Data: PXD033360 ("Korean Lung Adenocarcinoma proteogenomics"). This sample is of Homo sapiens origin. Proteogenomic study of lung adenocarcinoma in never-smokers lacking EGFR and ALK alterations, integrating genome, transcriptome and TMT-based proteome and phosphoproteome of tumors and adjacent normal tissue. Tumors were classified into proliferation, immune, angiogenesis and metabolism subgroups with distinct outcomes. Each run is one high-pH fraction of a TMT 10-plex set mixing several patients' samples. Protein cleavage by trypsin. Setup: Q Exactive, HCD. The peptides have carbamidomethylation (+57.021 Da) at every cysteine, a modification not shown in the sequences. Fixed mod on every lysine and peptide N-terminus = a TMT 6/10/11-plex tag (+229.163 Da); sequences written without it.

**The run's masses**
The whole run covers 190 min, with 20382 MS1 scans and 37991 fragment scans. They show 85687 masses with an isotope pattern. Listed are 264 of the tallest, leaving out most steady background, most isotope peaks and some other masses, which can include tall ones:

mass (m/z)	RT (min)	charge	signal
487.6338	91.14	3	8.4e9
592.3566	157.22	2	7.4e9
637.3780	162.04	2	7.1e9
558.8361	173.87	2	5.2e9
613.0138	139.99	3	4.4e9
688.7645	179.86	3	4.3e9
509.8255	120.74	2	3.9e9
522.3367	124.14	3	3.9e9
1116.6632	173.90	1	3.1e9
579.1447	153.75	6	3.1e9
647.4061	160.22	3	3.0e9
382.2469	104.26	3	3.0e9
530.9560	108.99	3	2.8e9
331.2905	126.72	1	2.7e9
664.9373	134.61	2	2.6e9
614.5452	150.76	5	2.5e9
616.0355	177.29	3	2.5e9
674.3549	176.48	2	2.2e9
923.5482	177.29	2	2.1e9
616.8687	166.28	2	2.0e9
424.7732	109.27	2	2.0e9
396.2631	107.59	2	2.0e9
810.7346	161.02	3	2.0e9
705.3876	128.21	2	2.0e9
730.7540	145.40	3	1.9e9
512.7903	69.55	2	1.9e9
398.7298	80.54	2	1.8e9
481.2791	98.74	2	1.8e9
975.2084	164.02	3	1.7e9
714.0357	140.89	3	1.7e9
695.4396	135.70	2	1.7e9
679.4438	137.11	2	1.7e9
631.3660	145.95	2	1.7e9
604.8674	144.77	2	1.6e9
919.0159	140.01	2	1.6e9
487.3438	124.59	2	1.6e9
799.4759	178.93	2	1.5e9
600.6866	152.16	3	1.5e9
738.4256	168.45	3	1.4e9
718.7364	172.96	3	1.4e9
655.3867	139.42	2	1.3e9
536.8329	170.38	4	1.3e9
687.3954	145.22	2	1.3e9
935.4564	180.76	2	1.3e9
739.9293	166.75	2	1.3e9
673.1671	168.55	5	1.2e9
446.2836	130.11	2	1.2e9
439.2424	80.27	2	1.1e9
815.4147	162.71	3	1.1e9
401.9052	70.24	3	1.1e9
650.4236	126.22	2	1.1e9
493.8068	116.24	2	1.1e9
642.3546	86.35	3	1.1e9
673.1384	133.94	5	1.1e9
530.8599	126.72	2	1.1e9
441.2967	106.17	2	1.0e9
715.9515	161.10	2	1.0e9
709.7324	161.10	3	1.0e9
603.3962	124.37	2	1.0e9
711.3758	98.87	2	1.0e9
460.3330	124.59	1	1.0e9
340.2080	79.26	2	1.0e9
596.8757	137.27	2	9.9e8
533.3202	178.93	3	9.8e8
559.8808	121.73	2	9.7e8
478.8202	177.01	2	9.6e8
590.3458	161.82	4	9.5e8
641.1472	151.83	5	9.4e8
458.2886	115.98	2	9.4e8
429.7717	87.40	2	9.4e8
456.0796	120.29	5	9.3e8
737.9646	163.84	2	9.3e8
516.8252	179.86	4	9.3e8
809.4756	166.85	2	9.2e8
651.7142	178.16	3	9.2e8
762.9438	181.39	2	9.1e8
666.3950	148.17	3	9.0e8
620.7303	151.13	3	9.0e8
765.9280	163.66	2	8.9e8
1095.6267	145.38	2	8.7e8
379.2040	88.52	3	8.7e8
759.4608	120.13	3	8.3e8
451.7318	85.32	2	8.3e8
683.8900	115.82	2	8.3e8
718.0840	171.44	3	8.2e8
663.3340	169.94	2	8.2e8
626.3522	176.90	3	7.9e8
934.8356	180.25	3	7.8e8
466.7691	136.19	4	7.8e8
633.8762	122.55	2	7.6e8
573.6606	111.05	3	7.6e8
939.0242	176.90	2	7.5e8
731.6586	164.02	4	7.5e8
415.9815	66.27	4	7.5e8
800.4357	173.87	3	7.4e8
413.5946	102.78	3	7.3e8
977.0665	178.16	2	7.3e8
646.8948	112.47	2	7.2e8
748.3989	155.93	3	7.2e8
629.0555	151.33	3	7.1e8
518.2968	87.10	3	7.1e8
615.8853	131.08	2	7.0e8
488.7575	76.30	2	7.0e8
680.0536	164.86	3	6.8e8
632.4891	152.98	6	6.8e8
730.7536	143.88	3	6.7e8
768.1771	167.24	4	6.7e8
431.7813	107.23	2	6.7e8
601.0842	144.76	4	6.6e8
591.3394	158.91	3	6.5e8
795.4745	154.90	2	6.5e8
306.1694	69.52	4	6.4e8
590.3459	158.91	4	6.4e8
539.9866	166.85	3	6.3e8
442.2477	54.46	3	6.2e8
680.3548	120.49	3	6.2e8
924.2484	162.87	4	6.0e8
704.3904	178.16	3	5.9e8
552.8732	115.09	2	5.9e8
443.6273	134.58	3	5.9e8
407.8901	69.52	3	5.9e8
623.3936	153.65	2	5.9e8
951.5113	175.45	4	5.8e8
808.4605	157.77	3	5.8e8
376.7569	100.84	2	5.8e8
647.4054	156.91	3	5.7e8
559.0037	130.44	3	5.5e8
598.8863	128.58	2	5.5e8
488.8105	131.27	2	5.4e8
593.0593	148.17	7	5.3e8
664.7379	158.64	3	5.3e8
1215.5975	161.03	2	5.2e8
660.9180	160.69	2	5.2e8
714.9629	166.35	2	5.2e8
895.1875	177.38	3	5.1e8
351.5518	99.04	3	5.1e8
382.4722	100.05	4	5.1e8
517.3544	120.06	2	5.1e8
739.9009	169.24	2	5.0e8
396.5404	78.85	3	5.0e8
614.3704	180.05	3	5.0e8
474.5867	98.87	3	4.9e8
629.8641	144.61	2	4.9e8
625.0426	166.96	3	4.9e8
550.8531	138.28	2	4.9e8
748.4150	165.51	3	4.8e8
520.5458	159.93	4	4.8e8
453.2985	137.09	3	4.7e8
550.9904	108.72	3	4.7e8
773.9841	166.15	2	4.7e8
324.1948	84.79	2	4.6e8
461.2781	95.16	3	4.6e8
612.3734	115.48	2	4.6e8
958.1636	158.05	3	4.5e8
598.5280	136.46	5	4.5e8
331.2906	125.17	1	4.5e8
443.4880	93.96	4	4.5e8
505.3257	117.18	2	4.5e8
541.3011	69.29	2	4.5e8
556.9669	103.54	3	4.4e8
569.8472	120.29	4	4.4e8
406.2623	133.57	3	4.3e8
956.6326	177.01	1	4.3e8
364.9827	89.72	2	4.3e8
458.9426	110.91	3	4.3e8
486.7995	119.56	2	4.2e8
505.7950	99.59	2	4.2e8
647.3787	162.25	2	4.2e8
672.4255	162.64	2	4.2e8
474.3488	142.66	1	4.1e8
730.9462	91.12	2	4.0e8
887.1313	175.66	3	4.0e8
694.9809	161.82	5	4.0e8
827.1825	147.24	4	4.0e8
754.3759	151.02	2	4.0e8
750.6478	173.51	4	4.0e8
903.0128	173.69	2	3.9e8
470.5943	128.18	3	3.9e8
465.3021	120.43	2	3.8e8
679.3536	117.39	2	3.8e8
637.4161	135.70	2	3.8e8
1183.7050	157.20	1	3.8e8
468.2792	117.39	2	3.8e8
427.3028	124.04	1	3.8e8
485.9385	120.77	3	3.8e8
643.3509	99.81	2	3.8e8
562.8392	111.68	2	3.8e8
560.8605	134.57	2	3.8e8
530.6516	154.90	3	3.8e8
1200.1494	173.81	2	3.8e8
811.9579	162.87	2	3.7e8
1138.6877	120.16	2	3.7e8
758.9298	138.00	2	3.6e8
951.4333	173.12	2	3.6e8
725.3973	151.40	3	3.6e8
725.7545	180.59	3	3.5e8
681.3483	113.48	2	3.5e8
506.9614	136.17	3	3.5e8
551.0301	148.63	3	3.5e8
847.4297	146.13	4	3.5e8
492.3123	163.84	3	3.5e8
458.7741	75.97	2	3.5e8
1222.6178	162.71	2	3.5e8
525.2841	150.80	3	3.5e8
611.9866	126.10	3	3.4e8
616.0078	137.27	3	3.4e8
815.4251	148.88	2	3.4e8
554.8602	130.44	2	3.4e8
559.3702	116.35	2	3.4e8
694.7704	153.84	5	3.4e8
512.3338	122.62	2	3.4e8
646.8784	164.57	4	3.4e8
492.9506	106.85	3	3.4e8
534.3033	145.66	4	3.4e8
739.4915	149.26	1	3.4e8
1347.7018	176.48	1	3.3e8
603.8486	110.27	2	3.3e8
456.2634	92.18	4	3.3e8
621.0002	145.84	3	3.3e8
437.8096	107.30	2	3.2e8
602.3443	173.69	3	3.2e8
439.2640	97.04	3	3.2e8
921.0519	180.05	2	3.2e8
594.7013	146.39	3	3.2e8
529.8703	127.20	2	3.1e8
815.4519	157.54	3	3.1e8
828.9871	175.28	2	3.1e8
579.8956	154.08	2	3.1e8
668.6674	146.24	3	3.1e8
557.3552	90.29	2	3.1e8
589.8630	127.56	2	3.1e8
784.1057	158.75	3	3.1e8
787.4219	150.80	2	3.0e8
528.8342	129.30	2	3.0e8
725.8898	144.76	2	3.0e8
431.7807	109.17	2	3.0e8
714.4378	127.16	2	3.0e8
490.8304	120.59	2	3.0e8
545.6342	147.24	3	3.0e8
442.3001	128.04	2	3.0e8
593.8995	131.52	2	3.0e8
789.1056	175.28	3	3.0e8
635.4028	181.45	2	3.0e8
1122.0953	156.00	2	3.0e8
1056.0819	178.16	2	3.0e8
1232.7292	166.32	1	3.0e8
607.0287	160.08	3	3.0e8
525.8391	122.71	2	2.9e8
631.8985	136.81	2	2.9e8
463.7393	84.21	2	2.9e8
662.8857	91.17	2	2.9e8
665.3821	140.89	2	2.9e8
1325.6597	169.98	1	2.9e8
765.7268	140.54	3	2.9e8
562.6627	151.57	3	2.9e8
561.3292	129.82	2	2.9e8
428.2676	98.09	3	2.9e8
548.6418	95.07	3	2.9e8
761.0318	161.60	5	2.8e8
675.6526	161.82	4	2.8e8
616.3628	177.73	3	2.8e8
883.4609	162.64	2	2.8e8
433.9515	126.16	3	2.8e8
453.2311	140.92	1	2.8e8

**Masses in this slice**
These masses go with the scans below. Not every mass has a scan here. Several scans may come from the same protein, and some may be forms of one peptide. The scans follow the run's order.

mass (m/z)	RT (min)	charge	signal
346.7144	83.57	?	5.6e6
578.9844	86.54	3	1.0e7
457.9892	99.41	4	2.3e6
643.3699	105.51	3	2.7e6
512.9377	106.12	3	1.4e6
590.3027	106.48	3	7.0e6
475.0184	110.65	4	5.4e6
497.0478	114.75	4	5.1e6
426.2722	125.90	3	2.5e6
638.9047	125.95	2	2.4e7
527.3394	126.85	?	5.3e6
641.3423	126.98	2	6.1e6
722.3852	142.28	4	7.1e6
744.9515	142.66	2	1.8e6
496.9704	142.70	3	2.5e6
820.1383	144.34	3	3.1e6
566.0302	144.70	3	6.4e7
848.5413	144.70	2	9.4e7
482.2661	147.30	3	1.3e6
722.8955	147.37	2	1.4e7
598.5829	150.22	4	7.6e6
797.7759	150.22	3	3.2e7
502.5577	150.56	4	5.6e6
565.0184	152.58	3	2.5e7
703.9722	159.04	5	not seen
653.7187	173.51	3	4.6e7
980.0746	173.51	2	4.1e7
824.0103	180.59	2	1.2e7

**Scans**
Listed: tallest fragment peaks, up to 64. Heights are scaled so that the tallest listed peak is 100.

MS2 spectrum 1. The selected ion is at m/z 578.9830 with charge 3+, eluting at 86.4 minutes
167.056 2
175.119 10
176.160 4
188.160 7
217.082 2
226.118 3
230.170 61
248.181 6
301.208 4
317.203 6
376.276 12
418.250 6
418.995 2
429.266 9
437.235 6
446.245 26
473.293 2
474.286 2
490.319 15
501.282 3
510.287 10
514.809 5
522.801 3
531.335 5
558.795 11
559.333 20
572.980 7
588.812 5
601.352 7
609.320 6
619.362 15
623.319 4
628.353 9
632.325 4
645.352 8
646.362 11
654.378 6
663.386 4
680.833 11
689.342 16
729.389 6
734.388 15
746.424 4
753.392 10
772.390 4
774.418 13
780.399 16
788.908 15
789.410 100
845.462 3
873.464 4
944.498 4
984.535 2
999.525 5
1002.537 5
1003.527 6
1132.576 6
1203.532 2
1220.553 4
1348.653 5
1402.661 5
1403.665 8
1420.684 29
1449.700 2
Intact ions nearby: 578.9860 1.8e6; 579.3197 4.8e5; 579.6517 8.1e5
Marked peaks: 230.17 [tag ion] | 446.25 [b2] | 559.33 [b3] | 734.39 [y4] | 490.32 [y2] | 619.36 [y3] | 774.42 [b5] | 376.28 [y1] | 646.36 [b4] | 558.80 [b8²⁺] | 628.35 [b4-H2O] | 645.35 [y9²⁺] | 572.98 [precursor-H2O³⁺] | 601.35 [y3-H2O] | 418.25 [a2] | 317.20 [b1] | 437.24 [y5-NH3²⁺] | 531.34 [a3] | 588.81 [y8²⁺] | 944.50 [y6-NH3] | 873.46 [y5-NH3] | 623.32 [b9²⁺] | 746.42 [a5] | 845.46 [b6] | 501.28 [b7²⁺] | 984.54 [b7-NH3] | 473.29 [y2-NH3]
Candidate: SELSQARDENK (prob. 0.99)

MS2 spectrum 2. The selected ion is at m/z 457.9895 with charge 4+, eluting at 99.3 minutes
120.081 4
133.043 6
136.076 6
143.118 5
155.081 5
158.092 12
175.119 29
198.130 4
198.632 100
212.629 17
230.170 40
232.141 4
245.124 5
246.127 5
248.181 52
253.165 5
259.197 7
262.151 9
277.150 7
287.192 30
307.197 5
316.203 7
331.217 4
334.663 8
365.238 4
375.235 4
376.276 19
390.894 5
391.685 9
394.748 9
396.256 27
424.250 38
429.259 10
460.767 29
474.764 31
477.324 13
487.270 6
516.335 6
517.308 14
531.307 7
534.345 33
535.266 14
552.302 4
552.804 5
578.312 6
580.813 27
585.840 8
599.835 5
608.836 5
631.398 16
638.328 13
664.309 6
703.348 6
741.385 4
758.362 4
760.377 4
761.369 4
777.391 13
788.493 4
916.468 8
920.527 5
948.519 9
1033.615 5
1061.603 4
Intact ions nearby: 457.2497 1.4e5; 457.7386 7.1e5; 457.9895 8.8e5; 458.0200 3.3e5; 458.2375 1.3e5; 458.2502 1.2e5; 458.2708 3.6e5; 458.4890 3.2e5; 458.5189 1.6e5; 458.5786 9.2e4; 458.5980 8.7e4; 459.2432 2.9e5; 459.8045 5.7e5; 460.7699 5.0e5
Marked peaks: 230.17 [tag ion] | 424.25 [b2] | 287.19 [b1] | 175.12 [y1] | 580.81 [y10²⁺] | 396.26 [a2] | 212.63 [b2²⁺] | 535.27 [y4] | 777.39 [y6] | 638.33 [y11²⁺] | 158.09 [y1-NH3] | 391.69 [b6²⁺] | 262.15 [y2] | 334.66 [b4²⁺] | 916.47 [y7-NH3] | 277.15 [b3²⁺] | 259.20 [a1] | 664.31 [y5] | 133.04 [imm. C(cam)] | 245.12 [y2-NH3] | 552.80 [y9²⁺ 13C] | 375.24 [y3] | 552.30 [y9²⁺]
Candidate: GHEDGGIRLECISR as its M+1 isotope (prob. 0.99)

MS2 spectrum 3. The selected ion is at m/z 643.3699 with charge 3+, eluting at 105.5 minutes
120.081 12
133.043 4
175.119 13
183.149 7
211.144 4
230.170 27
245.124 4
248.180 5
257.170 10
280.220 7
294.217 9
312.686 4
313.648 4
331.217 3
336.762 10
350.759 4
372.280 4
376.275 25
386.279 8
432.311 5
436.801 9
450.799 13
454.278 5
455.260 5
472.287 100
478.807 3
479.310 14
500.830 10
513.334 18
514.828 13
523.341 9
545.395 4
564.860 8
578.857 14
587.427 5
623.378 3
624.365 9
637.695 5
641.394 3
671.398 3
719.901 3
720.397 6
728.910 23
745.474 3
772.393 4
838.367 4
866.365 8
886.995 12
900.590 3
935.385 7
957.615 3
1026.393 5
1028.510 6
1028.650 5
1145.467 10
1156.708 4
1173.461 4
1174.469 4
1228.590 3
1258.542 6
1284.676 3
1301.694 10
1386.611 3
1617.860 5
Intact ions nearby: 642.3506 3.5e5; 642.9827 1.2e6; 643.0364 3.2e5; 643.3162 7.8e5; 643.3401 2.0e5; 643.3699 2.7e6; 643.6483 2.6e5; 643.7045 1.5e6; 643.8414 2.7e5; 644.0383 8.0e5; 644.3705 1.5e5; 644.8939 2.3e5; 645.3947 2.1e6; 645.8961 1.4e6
Marked peaks: 472.29 [y4] | 230.17 [tag ion] | 728.91 [b10²⁺] | 578.86 [b7²⁺] | 479.31 [b5²⁺] | 450.80 [b4²⁺] | 175.12 [y1] | 514.83 [b6²⁺] | 294.22 [b1²⁺] | 386.28 [b3²⁺] | 183.15 [internal-PL-CO] | 1028.51 [y10] | 720.40 [b10-NH3²⁺] | 454.28 [y4-H2O] | 637.70 [precursor-NH3³⁺] | 587.43 [b1] | 1028.65 [b6] | 455.26 [y4-NH3] | 350.76 [b2²⁺] | 211.14 [internal-PL] | 772.39 [y7] | 245.12 [y2-NH3] | 1156.71 [b7] | 1228.59 [y12] | 719.90 [b10-H2O²⁺] | 900.59 [b4] | 957.62 [b5] | 671.40 [b9²⁺]
Candidate: KIAEGAQQGDPLSR (prob. 0.99)

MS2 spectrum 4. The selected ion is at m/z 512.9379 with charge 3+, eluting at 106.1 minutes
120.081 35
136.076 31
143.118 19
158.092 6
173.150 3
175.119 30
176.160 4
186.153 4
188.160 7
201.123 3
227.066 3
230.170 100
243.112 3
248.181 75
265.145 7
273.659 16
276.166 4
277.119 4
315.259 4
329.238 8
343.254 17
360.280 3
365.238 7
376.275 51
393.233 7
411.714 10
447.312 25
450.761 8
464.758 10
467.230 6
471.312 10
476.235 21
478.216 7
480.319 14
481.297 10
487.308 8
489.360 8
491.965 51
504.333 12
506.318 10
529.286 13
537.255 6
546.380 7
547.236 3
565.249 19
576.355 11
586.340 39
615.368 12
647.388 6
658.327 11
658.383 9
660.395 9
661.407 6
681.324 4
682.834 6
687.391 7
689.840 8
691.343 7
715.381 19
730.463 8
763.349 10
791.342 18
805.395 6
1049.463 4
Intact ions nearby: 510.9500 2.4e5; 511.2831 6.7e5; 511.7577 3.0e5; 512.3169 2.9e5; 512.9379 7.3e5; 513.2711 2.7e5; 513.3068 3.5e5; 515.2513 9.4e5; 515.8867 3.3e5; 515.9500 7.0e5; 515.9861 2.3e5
Marked peaks: 230.17 [tag ion] | 586.34 [b3] | 120.08 [imm. F] | 175.12 [y1] | 476.24 [y7²⁺] | 715.38 [b4] | 343.25 [b1] | 273.66 [y4²⁺] | 529.29 [y4-NH3] | 658.33 [y5-NH3] | 411.71 [y6²⁺] | 471.31 [b2] | 687.39 [a4] | 265.15 [y4-NH3²⁺] | 805.40 [y6-NH3] | 158.09 [y1-NH3] | 467.23 [y7-H2O²⁺] | 276.17 [y2] | 315.26 [a1] | 1049.46 [y8-NH3]
Candidate: LQDEFENRTR (prob. 0.99)

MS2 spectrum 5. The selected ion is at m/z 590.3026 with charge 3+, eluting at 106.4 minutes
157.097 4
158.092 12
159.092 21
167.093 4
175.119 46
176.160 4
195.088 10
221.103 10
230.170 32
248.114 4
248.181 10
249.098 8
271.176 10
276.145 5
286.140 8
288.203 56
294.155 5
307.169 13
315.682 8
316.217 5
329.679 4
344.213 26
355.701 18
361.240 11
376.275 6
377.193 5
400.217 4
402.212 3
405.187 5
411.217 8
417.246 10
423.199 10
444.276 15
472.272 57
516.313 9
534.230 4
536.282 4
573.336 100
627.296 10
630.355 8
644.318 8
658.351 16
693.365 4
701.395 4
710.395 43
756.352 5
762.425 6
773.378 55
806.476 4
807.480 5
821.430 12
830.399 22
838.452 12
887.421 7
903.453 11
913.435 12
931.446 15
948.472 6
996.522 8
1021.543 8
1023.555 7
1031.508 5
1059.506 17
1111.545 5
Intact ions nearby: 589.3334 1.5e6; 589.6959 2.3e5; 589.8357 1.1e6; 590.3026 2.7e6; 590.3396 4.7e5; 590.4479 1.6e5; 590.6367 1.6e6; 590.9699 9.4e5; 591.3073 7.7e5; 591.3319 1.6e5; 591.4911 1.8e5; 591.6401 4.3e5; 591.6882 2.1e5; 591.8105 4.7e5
Marked peaks: 573.34 [y5] | 472.27 [b2] | 288.20 [y2] | 773.38 [b4] | 175.12 [y1] | 710.40 [y6] | 230.17 [tag ion] | 344.21 [b1] | 830.40 [b5] | 159.09 [imm. W] | 355.70 [y6²⁺] | 1059.51 [b7] | 658.35 [b3] | 444.28 [a2] | 931.45 [b6] | 158.09 [y1-NH3] | 913.44 [b6-H2O] | 821.43 [y7-NH3] | 838.45 [y7] | 903.45 [a6] | 417.25 [y3] | 271.18 [y2-NH3] | 423.20 [internal-HGVE] | 195.09 [internal-HG] | 627.30 [b9²⁺] | 516.31 [y4] | 630.36 [a3] | 996.52 [y9] | 411.22 [y7-NH3²⁺] | 286.14 [internal-GVE] | 316.22 [a1] | 1031.51 [a7] | 294.16 [internal-HGV] | 1111.55 [y10] | 756.35 [b4-NH3] | 400.22 [y3-NH3] | 693.37 [y6-NH3] | 157.10 [internal-GV] | 167.09 [internal-HG-CO]
Candidate: NQWDGTQHGVELR (prob. 0.99)

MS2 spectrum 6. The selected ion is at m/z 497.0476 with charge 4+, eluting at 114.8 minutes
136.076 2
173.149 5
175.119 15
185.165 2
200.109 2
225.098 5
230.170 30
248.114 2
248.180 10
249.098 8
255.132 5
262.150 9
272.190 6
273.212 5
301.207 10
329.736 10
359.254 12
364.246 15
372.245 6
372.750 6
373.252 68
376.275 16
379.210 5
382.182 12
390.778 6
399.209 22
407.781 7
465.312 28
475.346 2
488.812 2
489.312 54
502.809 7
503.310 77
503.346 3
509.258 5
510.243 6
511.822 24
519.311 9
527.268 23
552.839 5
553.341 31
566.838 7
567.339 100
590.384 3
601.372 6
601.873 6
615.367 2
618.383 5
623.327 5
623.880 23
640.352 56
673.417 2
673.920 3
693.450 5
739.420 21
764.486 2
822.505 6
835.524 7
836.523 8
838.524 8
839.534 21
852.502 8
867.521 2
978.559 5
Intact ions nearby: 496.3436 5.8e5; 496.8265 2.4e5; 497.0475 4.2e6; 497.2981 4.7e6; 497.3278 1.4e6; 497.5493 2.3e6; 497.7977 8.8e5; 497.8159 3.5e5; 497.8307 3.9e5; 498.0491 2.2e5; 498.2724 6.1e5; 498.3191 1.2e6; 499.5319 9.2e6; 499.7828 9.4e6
Marked peaks: 567.34 [b6²⁺] | 503.31 [b5²⁺] | 373.25 [b3²⁺] | 640.35 [y5] | 230.17 [tag ion] | 527.27 [y4] | 623.88 [b7²⁺] | 399.21 [y3] | 739.42 [y6] | 175.12 [y1] | 364.25 [b3-H2O²⁺] | 382.18 [y3-NH3] | 329.74 [b2²⁺] | 301.21 [b1] | 262.15 [y2] | 852.50 [y7] | 510.24 [y4-NH3] | 379.21 [internal-LQH] | 225.10 [internal-HS] | 623.33 [y5-NH3] | 509.26 [y4-H2O] | 273.21 [a1] | 255.13 [y4-H2O²⁺] | 673.92 [b8²⁺ 13C] | 200.11 [y3²⁺] | 615.37 [b7-NH3²⁺] | 136.08 [imm. Y] | 673.42 [b8²⁺]
Candidate: AKSPYQLVLQHSR (prob. 0.99)

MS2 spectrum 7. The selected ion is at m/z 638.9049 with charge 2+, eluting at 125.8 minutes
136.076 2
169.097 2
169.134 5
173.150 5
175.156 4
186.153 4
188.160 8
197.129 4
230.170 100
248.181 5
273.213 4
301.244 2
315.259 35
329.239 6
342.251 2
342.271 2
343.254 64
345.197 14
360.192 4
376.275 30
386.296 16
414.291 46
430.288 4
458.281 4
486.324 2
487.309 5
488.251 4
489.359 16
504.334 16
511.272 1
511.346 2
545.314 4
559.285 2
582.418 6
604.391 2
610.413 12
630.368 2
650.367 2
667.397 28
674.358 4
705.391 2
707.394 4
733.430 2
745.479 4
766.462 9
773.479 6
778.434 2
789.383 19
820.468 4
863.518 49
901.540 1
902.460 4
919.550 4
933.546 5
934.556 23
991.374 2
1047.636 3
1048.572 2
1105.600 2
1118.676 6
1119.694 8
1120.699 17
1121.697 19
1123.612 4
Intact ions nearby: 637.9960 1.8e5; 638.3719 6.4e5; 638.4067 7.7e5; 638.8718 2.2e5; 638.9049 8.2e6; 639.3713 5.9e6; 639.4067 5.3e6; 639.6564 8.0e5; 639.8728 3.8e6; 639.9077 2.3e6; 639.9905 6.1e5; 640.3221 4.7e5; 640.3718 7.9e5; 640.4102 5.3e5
Marked peaks: 230.17 [tag ion] | 343.25 [b1] | 863.52 [y5] | 414.29 [b2] | 315.26 [a1] | 376.28 [y1] | 667.40 [y3] | 934.56 [y6] | 504.33 [y2] | 386.30 [a2] | 610.41 [b4] | 766.46 [y4] | 773.48 [b5] | 582.42 [a4] | 169.13 [internal-PV-CO] | 487.31 [y2-NH3] | 360.19 [internal-PVY] | 197.13 [internal-PV] | 488.25 [internal-PVYQ] | 745.48 [a5] | 511.35 [b3] | 136.08 [imm. Y] | 169.10 [internal-AP] | 486.32 [y2-H2O] | 650.37 [y3-NH3] | 901.54 [b6]
Candidate: LAPVYQK (prob. 0.99)
Apparently also in the isolation window: DISEDLK/2 at m/z 639.37, with 458.28 [b2] | 489.36 [y2] | 545.31 [b3] | 604.39 [y3] | 674.36 [b4] | 733.43 [y4] | 789.38 [b5] | 933.55 [y6]

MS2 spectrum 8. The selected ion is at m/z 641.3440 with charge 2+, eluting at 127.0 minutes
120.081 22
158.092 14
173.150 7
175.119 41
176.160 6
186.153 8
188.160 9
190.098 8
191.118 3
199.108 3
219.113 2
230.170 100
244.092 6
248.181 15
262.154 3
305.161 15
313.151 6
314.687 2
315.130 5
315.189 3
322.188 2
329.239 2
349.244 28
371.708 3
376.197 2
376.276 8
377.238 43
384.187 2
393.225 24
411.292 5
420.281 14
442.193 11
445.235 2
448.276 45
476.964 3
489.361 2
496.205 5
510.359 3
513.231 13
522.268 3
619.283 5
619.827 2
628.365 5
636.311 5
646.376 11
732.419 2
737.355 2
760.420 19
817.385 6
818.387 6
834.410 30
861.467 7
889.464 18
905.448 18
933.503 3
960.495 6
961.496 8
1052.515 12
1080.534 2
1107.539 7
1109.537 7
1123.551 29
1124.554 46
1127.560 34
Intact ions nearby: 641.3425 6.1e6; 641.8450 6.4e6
Marked peaks: 230.17 [tag ion] | 448.28 [b2] | 377.24 [b1] | 175.12 [y1] | 834.41 [y7] | 349.24 [a1] | 393.23 [y3] | 120.08 [imm. F] | 760.42 [b5] | 905.45 [y8] | 889.46 [b6] | 305.16 [y2-NH3] | 158.09 [y1-NH3] | 420.28 [a2] | 513.23 [internal-PTNEA] | 646.38 [b4] | 442.19 [internal-PTNE] | 861.47 [a6] | 313.15 [internal-PTN] | 960.50 [b7] | 817.39 [y7-NH3] | 244.09 [internal-NE] | 619.28 [y5-NH3] | 315.13 [internal-NEA] | 636.31 [y5] | 628.37 [b4-H2O] | 191.12 [internal-AF-CO] | 522.27 [y4] | 199.11 [internal-PT] | 376.20 [y3-NH3] | 322.19 [y2] | 384.19 [internal-APTN] | 219.11 [internal-AF] | 737.36 [y6]
Candidate: FAPTNEAFR (prob. 0.99)

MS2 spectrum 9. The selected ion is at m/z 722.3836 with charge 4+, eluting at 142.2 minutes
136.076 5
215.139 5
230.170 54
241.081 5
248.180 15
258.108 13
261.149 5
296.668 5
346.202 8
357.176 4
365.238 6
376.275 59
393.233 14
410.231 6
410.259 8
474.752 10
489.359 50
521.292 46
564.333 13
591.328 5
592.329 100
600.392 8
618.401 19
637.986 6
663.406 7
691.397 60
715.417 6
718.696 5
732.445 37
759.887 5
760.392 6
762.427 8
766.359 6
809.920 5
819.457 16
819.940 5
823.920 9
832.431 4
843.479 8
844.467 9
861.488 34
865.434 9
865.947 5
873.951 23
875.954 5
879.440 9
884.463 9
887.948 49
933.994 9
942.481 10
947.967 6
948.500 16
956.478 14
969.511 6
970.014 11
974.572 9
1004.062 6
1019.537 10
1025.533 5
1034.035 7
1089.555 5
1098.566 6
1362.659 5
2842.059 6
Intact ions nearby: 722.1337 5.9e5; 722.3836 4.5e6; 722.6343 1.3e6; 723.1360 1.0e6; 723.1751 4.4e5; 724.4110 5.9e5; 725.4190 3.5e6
Marked peaks: 592.33 [b3] | 691.40 [b4] | 376.28 [y1] | 230.17 [tag ion] | 489.36 [y2] | 887.95 [b13²⁺] | 521.29 [b2] | 732.45 [y4] | 861.49 [y5] | 618.40 [y3] | 948.50 [b6] | 819.46 [b5] | 956.48 [b14²⁺] | 393.23 [b1] | 258.11 [internal-QE] | 564.33 [a3] | 970.01 [y14²⁺ 13C] | 1019.54 [b7] | 844.47 [y5-NH3] | 884.46 [y12²⁺] | 879.44 [b13-NH3²⁺] | 823.92 [b12²⁺] | 933.99 [y13²⁺] | 974.57 [y6] | 600.39 [y3-H2O] | 762.43 [y10²⁺] | 843.48 [y5-H2O] | 663.41 [a4] | 1034.04 [y15²⁺] | 365.24 [a1] | 637.99 [b14³⁺] | 760.39 [b11²⁺ 13C] | 969.51 [y14²⁺] | 715.42 [y4-NH3] | 947.97 [b14-NH3²⁺] | 759.89 [b11²⁺] | 875.95 [y12-NH3²⁺] | 819.94 [y11²⁺] | 718.70 [b16³⁺] | 136.08 [imm. Y] | 1089.56 [y16-NH3²⁺] | 357.18 [internal-VQE]
Candidate: YQAVQEAVEDRQQHLENELK as its M+1 isotope (prob. 0.99)

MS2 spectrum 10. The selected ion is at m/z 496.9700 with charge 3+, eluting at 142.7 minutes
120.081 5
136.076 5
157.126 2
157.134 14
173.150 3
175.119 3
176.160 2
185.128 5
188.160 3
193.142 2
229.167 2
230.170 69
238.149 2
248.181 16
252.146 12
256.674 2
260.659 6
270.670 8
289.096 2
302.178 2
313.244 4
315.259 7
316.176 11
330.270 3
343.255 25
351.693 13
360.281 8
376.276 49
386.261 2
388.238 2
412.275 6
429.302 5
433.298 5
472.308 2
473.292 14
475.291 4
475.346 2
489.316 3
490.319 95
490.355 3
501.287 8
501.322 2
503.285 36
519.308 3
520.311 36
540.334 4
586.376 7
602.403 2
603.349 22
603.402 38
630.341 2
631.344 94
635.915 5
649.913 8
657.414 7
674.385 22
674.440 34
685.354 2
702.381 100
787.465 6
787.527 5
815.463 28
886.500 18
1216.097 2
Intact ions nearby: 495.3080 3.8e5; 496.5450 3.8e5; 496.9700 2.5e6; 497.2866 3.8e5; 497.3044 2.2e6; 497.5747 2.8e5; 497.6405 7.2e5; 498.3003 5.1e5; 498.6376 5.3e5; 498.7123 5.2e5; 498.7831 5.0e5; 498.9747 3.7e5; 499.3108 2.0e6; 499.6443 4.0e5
Marked peaks: 702.38 [b4] | 490.32 [y2] | 631.34 [b3] | 230.17 [tag ion] | 376.28 [y1] | 603.40 [y3] | 503.29 [b2] | 674.44 [y4] | 815.46 [b5] | 343.26 [b1] | 674.39 [a4] | 603.35 [a3] | 886.50 [b6] | 473.29 [y2-NH3] | 157.13 [internal-AL-CO] | 315.26 [a1] | 657.41 [y4-NH3] | 586.38 [y3-NH3] | 787.47 [a5] | 787.53 [y5] | 185.13 [internal-AL] | 475.29 [a2] | 289.10 [internal-CQ] | 685.35 [b4-NH3] | 472.31 [y2-H2O]
Candidate: LCQALAINK (prob. 0.99)

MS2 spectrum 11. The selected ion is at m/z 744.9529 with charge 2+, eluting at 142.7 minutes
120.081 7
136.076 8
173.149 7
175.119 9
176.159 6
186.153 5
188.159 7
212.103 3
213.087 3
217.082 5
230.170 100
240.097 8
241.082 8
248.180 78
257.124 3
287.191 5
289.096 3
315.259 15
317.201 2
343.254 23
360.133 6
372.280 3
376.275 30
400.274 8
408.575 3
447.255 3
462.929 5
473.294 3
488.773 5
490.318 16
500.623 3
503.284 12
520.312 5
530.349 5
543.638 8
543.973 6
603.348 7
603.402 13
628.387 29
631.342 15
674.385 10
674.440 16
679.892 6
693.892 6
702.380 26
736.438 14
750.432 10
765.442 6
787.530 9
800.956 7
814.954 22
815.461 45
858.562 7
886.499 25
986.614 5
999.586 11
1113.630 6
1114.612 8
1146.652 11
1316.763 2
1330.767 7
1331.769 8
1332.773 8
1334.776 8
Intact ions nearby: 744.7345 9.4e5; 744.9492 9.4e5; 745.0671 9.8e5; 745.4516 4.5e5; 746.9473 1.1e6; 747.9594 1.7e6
The same neutral mass as scan 10, in a different charge state and at about the same time. Recurring here: that scan's b4, b5, b6, y1, y2, y3, y4 and y5.
Marked peaks: 230.17 [tag ion] | 815.46 [b5] | 376.28 [y1] | 702.38 [b4] | 886.50 [b6] | 343.25 [b1] | 490.32 [y2] | 674.44 [y4] | 315.26 [a1] | 631.34 [b3] | 736.44 [precursor-NH3²⁺] | 603.40 [y3] | 503.28 [b2] | 999.59 [b7] | 1146.65 [y8] | 674.39 [a4] | 787.53 [y5] | 603.35 [a3] | 858.56 [y6] | 360.13 [internal-CQA] | 1113.63 [b8] | 986.61 [y7] | 473.29 [y2-NH3]
Candidate: LCQALAINK (prob. 0.99)

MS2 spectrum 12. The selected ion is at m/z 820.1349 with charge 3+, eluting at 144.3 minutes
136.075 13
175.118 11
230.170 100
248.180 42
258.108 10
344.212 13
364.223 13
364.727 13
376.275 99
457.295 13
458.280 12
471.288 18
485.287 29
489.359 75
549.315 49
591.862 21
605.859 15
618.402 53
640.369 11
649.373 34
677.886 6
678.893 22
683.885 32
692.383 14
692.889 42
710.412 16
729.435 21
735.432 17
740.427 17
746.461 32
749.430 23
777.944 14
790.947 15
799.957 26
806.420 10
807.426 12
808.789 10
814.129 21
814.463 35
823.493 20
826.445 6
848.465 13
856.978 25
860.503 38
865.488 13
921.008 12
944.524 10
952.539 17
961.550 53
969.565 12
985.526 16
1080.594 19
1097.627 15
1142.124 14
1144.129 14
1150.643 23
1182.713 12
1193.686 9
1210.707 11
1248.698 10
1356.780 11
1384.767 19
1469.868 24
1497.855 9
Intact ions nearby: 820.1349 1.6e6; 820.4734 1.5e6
Marked peaks: 230.17 [tag ion] | 376.28 [y1] | 489.36 [y2] | 961.55 [y6] | 618.40 [y3] | 549.32 [b7²⁺] | 692.89 [b10²⁺] | 860.50 [y5] | 814.46 [precursor-NH3³⁺] | 649.37 [b9²⁺] | 746.46 [y4] | 683.89 [b10-H2O²⁺] | 485.29 [b6²⁺] | 799.96 [b12²⁺] | 856.98 [b13²⁺] | 1469.87 [a11] | 749.43 [b11²⁺] | 814.13 [precursor-H2O³⁺] | 729.44 [y4-NH3] | 823.49 [b5-NH3] | 1080.59 [b7-NH3] | 1384.77 [b10] | 952.54 [b6-NH3] | 740.43 [b11-H2O²⁺] | 710.41 [b4-NH3] | 985.53 [b15²⁺] | 605.86 [b8²⁺] | 790.95 [b12-H2O²⁺] | 1097.63 [b7] | 364.73 [y4-H2O²⁺] | 364.22 [b4²⁺] | 457.30 [b2] | 848.47 [b13-NH3²⁺] | 344.21 [b1] | 969.57 [b6] | 1182.71 [a8] | 921.01 [b14²⁺] | 640.37 [b9-H2O²⁺] | 1356.78 [a10] | 1210.71 [b8] | 258.11 [internal-EQ] | 1248.70 [y9] | 1193.69 [b8-NH3] | 1497.86 [b11]
Candidate: NINRIEQISSITNQELK (prob. 0.90)

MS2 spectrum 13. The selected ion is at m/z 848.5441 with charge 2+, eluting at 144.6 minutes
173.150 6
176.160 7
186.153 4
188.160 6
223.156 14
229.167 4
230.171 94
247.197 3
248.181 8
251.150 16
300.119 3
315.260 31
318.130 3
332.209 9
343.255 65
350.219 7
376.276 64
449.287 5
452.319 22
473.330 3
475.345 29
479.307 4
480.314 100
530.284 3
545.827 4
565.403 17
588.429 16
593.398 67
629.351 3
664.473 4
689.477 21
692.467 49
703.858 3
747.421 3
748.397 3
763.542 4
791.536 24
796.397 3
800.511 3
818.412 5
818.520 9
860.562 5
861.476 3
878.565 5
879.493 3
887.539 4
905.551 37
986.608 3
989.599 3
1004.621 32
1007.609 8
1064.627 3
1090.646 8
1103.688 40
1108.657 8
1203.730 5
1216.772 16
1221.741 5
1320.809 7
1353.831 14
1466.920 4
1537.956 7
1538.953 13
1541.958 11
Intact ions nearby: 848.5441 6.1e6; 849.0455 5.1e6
Marked peaks: 480.31 [b2] | 230.17 [tag ion] | 593.40 [b3] | 343.26 [b1] | 376.28 [y1] | 692.47 [b4] | 1103.69 [y8] | 905.55 [y6] | 1004.62 [y7] | 315.26 [a1] | 475.35 [y2] | 791.54 [b5] | 452.32 [a2] | 689.48 [y4] | 565.40 [a3] | 588.43 [y3] | 1216.77 [y9] | 251.15 [internal-HI] | 223.16 [internal-HI-CO] | 1353.83 [y10] | 818.52 [y5] | 1090.65 [b8-H2O] | 1007.61 [b7] | 1108.66 [b8] | 350.22 [internal-HIV] | 1320.81 [b10] | 1203.73 [b9-H2O] | 1221.74 [b9] | 878.57 [b6] | 860.56 [b6-H2O] | 449.29 [internal-HIVV] | 664.47 [a4] | 545.83 [b8-H2O²⁺] | 887.54 [y6-H2O] | 763.54 [a5] | 986.61 [y7-H2O] | 800.51 [y5-H2O] | 318.13 [internal-SET] | 300.12 [internal-SET-H2O] | 989.60 [b7-H2O]
Candidate: LHIVVSETLVK (prob. 0.99)

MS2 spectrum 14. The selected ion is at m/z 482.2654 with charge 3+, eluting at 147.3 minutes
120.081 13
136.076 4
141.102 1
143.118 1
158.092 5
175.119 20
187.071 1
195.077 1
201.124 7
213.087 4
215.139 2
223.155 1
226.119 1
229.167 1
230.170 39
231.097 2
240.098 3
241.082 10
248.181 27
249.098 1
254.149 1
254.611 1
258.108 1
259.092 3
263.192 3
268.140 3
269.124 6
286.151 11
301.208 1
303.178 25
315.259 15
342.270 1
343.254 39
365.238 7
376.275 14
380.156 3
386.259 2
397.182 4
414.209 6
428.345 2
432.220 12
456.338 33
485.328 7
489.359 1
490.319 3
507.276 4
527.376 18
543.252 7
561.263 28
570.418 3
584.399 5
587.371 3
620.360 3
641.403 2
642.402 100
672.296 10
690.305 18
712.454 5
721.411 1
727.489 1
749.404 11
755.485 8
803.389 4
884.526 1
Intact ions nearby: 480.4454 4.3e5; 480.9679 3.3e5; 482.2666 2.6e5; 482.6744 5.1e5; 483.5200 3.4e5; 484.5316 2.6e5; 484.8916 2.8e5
Marked peaks: 642.40 [b4] | 230.17 [tag ion] | 343.25 [b1] | 456.34 [b2] | 561.26 [y4] | 303.18 [y2] | 175.12 [y1] | 527.38 [b3] | 690.31 [y5] | 315.26 [a1] | 432.22 [y3] | 286.15 [y2-NH3] | 672.30 [y5-H2O] | 241.08 [internal-EE-H2O] | 755.49 [b5] | 543.25 [y4-H2O] | 414.21 [y3-H2O] | 158.09 [y1-NH3] | 803.39 [y6] | 240.10 [internal-EQ-H2O] | 259.09 [internal-EE] | 428.35 [a2] | 231.10 [internal-EE-CO] | 258.11 [internal-EQ] | 884.53 [b6] | 727.49 [a5] | 187.07 [internal-AD]
Candidate: IIADLEEEQR (prob. 0.99)

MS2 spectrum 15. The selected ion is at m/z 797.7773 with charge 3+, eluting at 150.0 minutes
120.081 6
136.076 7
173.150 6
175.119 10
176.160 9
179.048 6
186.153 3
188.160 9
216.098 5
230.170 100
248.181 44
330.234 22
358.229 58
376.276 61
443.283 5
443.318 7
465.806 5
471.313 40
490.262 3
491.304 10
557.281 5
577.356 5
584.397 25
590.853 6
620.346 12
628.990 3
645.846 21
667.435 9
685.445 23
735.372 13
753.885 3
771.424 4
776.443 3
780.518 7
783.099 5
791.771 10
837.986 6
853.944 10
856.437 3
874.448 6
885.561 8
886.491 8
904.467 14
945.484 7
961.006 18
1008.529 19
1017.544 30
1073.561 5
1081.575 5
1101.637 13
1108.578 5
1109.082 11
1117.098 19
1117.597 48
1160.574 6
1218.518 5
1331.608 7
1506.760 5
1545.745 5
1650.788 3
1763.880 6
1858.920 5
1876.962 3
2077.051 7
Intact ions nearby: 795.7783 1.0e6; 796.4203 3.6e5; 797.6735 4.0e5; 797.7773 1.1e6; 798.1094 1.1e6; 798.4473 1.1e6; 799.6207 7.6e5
Marked peaks: 230.17 [tag ion] | 376.28 [y1] | 358.23 [b1] | 471.31 [b2] | 1017.54 [y16²⁺] | 584.40 [b3] | 685.45 [b4] | 330.23 [a1] | 645.85 [y9²⁺] | 1008.53 [b16²⁺] | 961.01 [y15²⁺] | 904.47 [y14²⁺] | 735.37 [y4] | 1101.64 [b8] | 620.35 [y3] | 791.77 [precursor-H2O³⁺] | 491.30 [y2] | 853.94 [y13²⁺] | 667.44 [b4-H2O] | 886.49 [b14²⁺] | 885.56 [b6] | 780.52 [b5-H2O] | 443.32 [a2] | 945.48 [y6-NH3] | 1160.57 [y8-NH3] | 874.45 [y5-NH3] | 216.10 [internal-SQ] | 1506.76 [y11] | 753.89 [y11²⁺]
Candidate: QLLTLSSELSQARDEN[Deamidated]K (prob. 0.99)

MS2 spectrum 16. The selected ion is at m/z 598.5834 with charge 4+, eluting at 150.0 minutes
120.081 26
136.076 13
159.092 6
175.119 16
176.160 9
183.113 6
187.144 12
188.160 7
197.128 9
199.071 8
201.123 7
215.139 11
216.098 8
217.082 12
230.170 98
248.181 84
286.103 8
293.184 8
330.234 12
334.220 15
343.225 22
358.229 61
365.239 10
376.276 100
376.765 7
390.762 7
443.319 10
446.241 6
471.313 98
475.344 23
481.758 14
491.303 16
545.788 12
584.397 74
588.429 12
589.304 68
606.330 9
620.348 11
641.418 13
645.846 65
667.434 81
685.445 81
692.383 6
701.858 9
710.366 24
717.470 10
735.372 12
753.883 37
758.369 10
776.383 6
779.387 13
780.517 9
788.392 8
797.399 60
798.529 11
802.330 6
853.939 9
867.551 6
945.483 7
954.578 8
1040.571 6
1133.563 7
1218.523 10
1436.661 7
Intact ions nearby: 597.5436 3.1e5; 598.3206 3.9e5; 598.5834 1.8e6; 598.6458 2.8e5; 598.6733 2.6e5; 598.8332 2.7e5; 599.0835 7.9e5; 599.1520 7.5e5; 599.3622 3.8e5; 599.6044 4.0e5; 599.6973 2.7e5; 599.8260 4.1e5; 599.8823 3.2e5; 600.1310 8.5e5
Same neutral mass as scan 15, at another charge and at about the same time. The peaks in common include that scan's b4, y1, y2, y3, y4, y9²⁺, y11²⁺ and y13²⁺.
Marked peaks: 376.28 [y1] | 230.17 [tag ion] | 471.31 [b2] | 685.45 [b4] | 667.43 [b4-H2O] | 584.40 [b3] | 589.30 [y8²⁺] | 645.85 [y9²⁺] | 358.23 [b1] | 797.40 [y12²⁺] | 753.88 [y11²⁺] | 710.37 [y10²⁺] | 491.30 [y2] | 481.76 [y6²⁺] | 545.79 [y7²⁺] | 187.14 [internal-LT-CO] | 330.23 [a1] | 735.37 [y4] | 217.08 [internal-SE] | 215.14 [internal-LT] | 620.35 [y3] | 798.53 [b5] | 443.32 [a2] | 197.13 [internal-LT-H2O] | 853.94 [y13²⁺] | 780.52 [b5-H2O] | 701.86 [y10-NH3²⁺] | 954.58 [b7-H2O] | 199.07 [internal-SE-H2O] | 788.39 [y12-H2O²⁺] | 216.10 [internal-SQ] | 201.12 [internal-LS] | 945.48 [y6-NH3] | 867.55 [b6-H2O] | 446.24 [y5²⁺] | 183.11 [internal-LS-H2O]
Candidate: QLLTLSSELSQARDEN[Deamidated]K (prob. 0.99)

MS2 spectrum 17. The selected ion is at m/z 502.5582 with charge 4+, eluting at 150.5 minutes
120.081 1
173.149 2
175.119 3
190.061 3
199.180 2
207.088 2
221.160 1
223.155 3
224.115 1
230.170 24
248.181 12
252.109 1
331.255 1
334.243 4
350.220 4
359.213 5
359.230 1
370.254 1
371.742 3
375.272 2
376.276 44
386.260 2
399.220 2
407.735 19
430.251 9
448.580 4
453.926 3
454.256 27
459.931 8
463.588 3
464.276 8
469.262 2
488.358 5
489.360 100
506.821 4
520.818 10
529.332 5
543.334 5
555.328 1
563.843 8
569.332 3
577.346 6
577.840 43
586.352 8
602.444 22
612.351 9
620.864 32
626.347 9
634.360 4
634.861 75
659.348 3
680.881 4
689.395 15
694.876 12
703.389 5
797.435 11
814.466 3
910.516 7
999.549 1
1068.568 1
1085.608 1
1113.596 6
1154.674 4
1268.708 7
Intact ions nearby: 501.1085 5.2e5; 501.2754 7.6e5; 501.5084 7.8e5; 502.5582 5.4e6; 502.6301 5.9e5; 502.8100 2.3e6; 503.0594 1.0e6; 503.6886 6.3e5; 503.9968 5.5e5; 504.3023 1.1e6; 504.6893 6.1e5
Marked peaks: 489.36 [y2] | 634.86 [b9²⁺] | 376.28 [y1] | 577.84 [b8²⁺] | 230.17 [tag ion] | 602.44 [y3] | 407.74 [b5²⁺] | 694.88 [b10-NH3²⁺] | 797.44 [b5-NH3] | 520.82 [b7²⁺] | 430.25 [b2] | 626.35 [b9-NH3²⁺] | 464.28 [b6²⁺] | 1268.71 [b9] | 910.52 [b6-NH3] | 543.33 [b3] | 359.21 [b1] | 703.39 [b10²⁺] | 1154.67 [b8] | 350.22 [b4²⁺] | 569.33 [b8-NH3²⁺] | 814.47 [b5] | 469.26 [b10³⁺] | 399.22 [b5-NH3²⁺] | 252.11 [internal-NH] | 370.25 [y4²⁺] | 224.12 [internal-NH-CO]
Candidate: EALRDLLNNHILK (prob. 0.99)

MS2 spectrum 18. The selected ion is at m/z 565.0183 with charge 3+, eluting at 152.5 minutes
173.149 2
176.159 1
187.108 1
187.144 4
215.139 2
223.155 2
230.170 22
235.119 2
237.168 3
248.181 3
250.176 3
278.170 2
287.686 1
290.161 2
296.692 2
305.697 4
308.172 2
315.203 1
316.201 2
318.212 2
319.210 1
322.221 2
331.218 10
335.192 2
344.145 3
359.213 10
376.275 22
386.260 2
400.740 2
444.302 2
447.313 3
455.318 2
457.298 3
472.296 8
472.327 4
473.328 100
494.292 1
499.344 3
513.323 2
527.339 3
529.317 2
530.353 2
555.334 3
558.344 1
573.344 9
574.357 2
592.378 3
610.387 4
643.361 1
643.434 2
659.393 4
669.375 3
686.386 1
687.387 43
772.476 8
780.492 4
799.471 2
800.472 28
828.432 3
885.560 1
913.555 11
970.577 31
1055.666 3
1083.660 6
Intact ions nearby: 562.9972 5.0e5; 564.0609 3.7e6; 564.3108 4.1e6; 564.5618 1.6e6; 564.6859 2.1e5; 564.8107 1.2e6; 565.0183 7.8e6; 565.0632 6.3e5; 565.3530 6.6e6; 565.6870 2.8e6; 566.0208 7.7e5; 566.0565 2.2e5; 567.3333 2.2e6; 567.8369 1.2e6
Marked peaks: 473.33 [y2] | 687.39 [b4] | 970.58 [b7] | 800.47 [b5] | 376.28 [y1] | 230.17 [tag ion] | 913.56 [b6] | 331.22 [a1] | 359.21 [b1] | 573.34 [b3] | 472.30 [b2] | 772.48 [a5] | 1083.66 [b8] | 780.49 [y5] | 187.14 [internal-LT-CO] | 305.70 [y3²⁺] | 659.39 [b10²⁺] | 610.39 [y3] | 669.38 [b4-H2O] | 237.17 [y2²⁺] | 555.33 [b3-H2O] | 1055.67 [a8] | 592.38 [y3-H2O] | 444.30 [a2] | 235.12 [internal-HP] | 308.17 [internal-GLH] | 455.32 [y2-H2O] | 215.14 [internal-LT] | 885.56 [a6]
Candidate: ELTNLLGLHPK (prob. 0.99)

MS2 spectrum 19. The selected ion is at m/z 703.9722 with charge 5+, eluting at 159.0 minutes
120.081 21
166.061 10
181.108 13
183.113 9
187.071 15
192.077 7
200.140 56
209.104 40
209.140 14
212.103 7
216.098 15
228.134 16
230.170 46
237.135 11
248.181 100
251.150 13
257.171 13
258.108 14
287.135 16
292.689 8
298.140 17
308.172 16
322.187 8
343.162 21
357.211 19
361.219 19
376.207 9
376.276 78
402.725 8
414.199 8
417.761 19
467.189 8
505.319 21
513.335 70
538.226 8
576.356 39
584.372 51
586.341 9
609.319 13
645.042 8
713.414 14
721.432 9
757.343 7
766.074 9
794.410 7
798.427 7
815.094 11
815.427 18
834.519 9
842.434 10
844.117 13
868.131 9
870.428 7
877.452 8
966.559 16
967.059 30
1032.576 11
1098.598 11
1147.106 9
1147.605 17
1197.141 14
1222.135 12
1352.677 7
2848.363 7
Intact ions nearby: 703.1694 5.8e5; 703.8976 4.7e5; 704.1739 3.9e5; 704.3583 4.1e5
Marked peaks: 376.28 [y1] | 230.17 [tag ion] | 576.36 [y3] | 505.32 [y2] | 357.21 [y4²⁺] | 815.43 [b19³⁺ 13C] | 713.41 [y4] | 609.32 [b9²⁺] | 1222.14 [b19²⁺] | 815.09 [b19³⁺] | 842.43 [b13-NH3²⁺] | 402.73 [b5²⁺] | 794.41 [b12²⁺]
Candidate: RSTTELGENLQELRDLTQEMEVHAEK as its M+1 isotope (prob. 0.90)

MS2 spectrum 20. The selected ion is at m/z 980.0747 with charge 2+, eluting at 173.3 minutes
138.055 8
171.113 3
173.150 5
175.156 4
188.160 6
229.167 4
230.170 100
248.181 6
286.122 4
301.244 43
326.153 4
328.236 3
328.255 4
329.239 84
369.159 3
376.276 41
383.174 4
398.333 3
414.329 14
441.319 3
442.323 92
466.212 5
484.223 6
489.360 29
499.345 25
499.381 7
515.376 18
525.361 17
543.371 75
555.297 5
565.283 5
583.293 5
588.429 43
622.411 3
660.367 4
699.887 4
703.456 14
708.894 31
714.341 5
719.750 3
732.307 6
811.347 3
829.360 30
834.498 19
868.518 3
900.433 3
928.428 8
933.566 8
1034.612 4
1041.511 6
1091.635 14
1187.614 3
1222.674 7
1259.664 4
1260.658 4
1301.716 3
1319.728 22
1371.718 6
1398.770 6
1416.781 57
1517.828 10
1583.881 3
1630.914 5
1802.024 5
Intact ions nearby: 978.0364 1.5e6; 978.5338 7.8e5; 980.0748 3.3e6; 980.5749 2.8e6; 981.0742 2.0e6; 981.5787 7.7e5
Marked peaks: 230.17 [tag ion] | 442.32 [b2] | 329.24 [b1] | 543.37 [b3] | 1416.78 [y11] | 301.24 [a1] | 588.43 [y3] | 376.28 [y1] | 708.89 [y11²⁺] | 489.36 [y2] | 1319.73 [y10] | 834.50 [y5] | 515.38 [a3] | 525.36 [b3-H2O] | 703.46 [y4] | 1091.64 [y8] | 414.33 [a2] | 1517.83 [y12] | 933.57 [y6] | 1222.67 [y9] | 1371.72 [b11] | 484.22 [internal-PPMGT] | 1398.77 [y11-H2O] | 1630.91 [y13] | 583.29 [internal-PPMGTV] | 383.17 [internal-PPMG] | 660.37 [y10²⁺] | 699.89 [y11-H2O²⁺] | 1034.61 [y7] | 286.12 [internal-PMG] | 326.15 [internal-PPM] | 622.41 [b4-H2O] | 1301.72 [y10-H2O] | 1583.88 [b13] | 868.52 [b6]
Candidate: VLTPPMGTVMDVLK (prob. 0.99)

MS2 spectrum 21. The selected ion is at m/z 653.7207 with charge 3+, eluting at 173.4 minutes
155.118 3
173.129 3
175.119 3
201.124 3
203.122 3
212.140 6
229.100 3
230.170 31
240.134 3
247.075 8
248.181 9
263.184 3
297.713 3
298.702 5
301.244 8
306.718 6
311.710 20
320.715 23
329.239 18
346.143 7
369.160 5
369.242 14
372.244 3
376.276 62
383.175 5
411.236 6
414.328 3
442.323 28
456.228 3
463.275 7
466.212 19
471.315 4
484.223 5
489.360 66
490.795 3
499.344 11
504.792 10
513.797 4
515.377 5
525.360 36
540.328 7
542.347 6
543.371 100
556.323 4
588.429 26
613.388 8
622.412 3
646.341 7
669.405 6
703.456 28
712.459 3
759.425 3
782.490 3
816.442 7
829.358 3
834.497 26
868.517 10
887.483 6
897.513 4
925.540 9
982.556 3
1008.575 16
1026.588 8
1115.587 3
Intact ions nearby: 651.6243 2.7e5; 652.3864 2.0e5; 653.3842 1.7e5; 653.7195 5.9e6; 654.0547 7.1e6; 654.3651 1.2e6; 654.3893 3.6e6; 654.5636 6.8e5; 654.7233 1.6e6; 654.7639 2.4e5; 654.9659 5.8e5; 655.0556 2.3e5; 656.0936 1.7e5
Same neutral mass as scan 20, at another charge and at about the same time. Shared peaks include that scan's b2, b3, b6, y1, y2, y3, y4 and y5.
Marked peaks: 543.37 [b3] | 489.36 [y2] | 376.28 [y1] | 525.36 [b3-H2O] | 230.17 [tag ion] | 703.46 [y4] | 442.32 [b2] | 834.50 [y5] | 588.43 [y3] | 329.24 [b1] | 1008.58 [b8-H2O] | 868.52 [b6] | 925.54 [b7] | 301.24 [a1] | 1026.59 [b8] | 247.08 [internal-MD] | 346.14 [internal-VMD] | 484.22 [internal-PPMGT] | 383.18 [internal-PPMG] | 515.38 [a3] | 173.13 [internal-TV-CO] | 201.12 [internal-TV] | 622.41 [b4-H2O] | 414.33 [a2] | 229.10 [internal-PM] | 759.43 [y12²⁺]
Candidate: VLTPPMGTVMDVLK (prob. 0.99)

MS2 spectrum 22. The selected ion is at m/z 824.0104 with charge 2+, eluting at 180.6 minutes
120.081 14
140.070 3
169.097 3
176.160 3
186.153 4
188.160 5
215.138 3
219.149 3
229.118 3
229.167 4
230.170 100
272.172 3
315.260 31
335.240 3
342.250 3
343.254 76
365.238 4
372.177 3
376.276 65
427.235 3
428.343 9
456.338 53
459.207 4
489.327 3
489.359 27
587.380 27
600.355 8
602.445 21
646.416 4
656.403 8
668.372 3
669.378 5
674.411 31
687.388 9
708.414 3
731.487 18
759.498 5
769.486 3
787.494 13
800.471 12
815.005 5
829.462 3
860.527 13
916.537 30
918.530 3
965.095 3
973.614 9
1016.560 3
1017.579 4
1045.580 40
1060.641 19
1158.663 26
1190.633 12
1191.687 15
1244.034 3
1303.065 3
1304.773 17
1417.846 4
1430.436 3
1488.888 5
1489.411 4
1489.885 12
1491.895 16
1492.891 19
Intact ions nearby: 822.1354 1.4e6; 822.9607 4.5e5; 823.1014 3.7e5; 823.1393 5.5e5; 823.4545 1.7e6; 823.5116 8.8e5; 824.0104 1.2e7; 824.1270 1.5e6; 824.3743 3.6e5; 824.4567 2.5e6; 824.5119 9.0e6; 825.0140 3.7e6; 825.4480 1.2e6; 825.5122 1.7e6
Marked peaks: 230.17 [tag ion] | 343.25 [b1] | 376.28 [y1] | 456.34 [b2] | 1045.58 [b7] | 315.26 [a1] | 674.41 [b4] | 916.54 [b6] | 587.38 [b3] | 489.36 [y2] | 1158.66 [b8] | 602.45 [y3] | 1060.64 [y7] | 731.49 [y4] | 1304.77 [y9] | 1191.69 [y8] | 787.49 [b5] | 860.53 [y5] | 428.34 [a2] | 973.61 [y6] | 656.40 [b4-H2O] | 759.50 [a5] | 815.01 [precursor-H2O²⁺] | 1017.58 [a7] | 646.42 [a4] | 459.21 [internal-SLEE] | 372.18 [internal-LEE] | 769.49 [b5-H2O]
Candidate: LLMSLEELIK (prob. 0.99)

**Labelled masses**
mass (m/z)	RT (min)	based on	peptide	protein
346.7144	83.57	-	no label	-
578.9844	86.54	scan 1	SELSQARDENK	EZR
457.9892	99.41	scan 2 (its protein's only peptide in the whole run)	GHEDGGIRLECISR as its M+1 isotope	BTN2A1 (rests on one peptide)
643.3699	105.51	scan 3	KIAEGAQQGDPLSR	NAGK
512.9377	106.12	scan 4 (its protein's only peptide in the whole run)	LQDEFENRTR	EIF4G2 (rests on one peptide)
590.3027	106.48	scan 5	NQWDGTQHGVELR	UTRN
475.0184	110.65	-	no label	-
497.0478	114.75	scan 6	AKSPYQLVLQHSR	TGFBI
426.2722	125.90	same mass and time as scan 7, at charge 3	LAPVYQK	TGFBI
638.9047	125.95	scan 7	LAPVYQK	TGFBI
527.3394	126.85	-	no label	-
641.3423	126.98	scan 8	FAPTNEAFR	TGFBI
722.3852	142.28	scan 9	YQAVQEAVEDRQQHLENELK as its M+1 isotope	UTRN
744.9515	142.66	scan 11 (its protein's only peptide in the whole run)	LCQALAINK	MPG (rests on one peptide)
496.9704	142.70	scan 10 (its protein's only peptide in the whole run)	LCQALAINK	MPG (rests on one peptide)
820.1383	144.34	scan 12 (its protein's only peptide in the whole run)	NINRIEQISSITNQELK	IFT74 (rests on one peptide)
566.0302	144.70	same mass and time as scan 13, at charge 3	LHIVVSETLVK	COL14A1
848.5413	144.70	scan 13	LHIVVSETLVK	COL14A1
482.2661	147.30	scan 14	IIADLEEEQR	UTRN
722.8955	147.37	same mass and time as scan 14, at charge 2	IIADLEEEQR	UTRN
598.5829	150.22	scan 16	QLLTLSSELSQARDEN[Deamidated]K	EZR
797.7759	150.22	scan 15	QLLTLSSELSQARDEN[Deamidated]K	EZR
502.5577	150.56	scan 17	EALRDLLNNHILK	TGFBI
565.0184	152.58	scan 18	ELTNLLGLHPK	UTRN
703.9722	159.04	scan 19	RSTTELGENLQELRDLTQEMEVHAEK as its M+1 isotope	UTRN
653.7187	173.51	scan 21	VLTPPMGTVMDVLK	TGFBI
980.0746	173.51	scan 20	VLTPPMGTVMDVLK	TGFBI
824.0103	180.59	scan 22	LLMSLEELIK	UTRN

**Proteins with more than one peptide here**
- Scans 1, 15 and 16: 2 peptides of Ezrin (EZR, P15311). These scans cover residues 530-546 of its 586 residues.
- Scans 5, 9, 14, 18, 19 and 22: 6 peptides of Utrophin (UTRN, P46939). These scans cover residues 844-854, 886-905, 2110-2135, 2315-2327, 2564-2573 and 3266-3275 of its 3433 residues.
- Scans 6, 7, 8, 17, 20 and 21: 5 peptides of Transforming growth factor-beta-induced protein ig-h3 (TGFBI, Q15582). These scans cover residues 26-38, 301-313, 497-510, 540-548 and 670-676 of its 683 residues.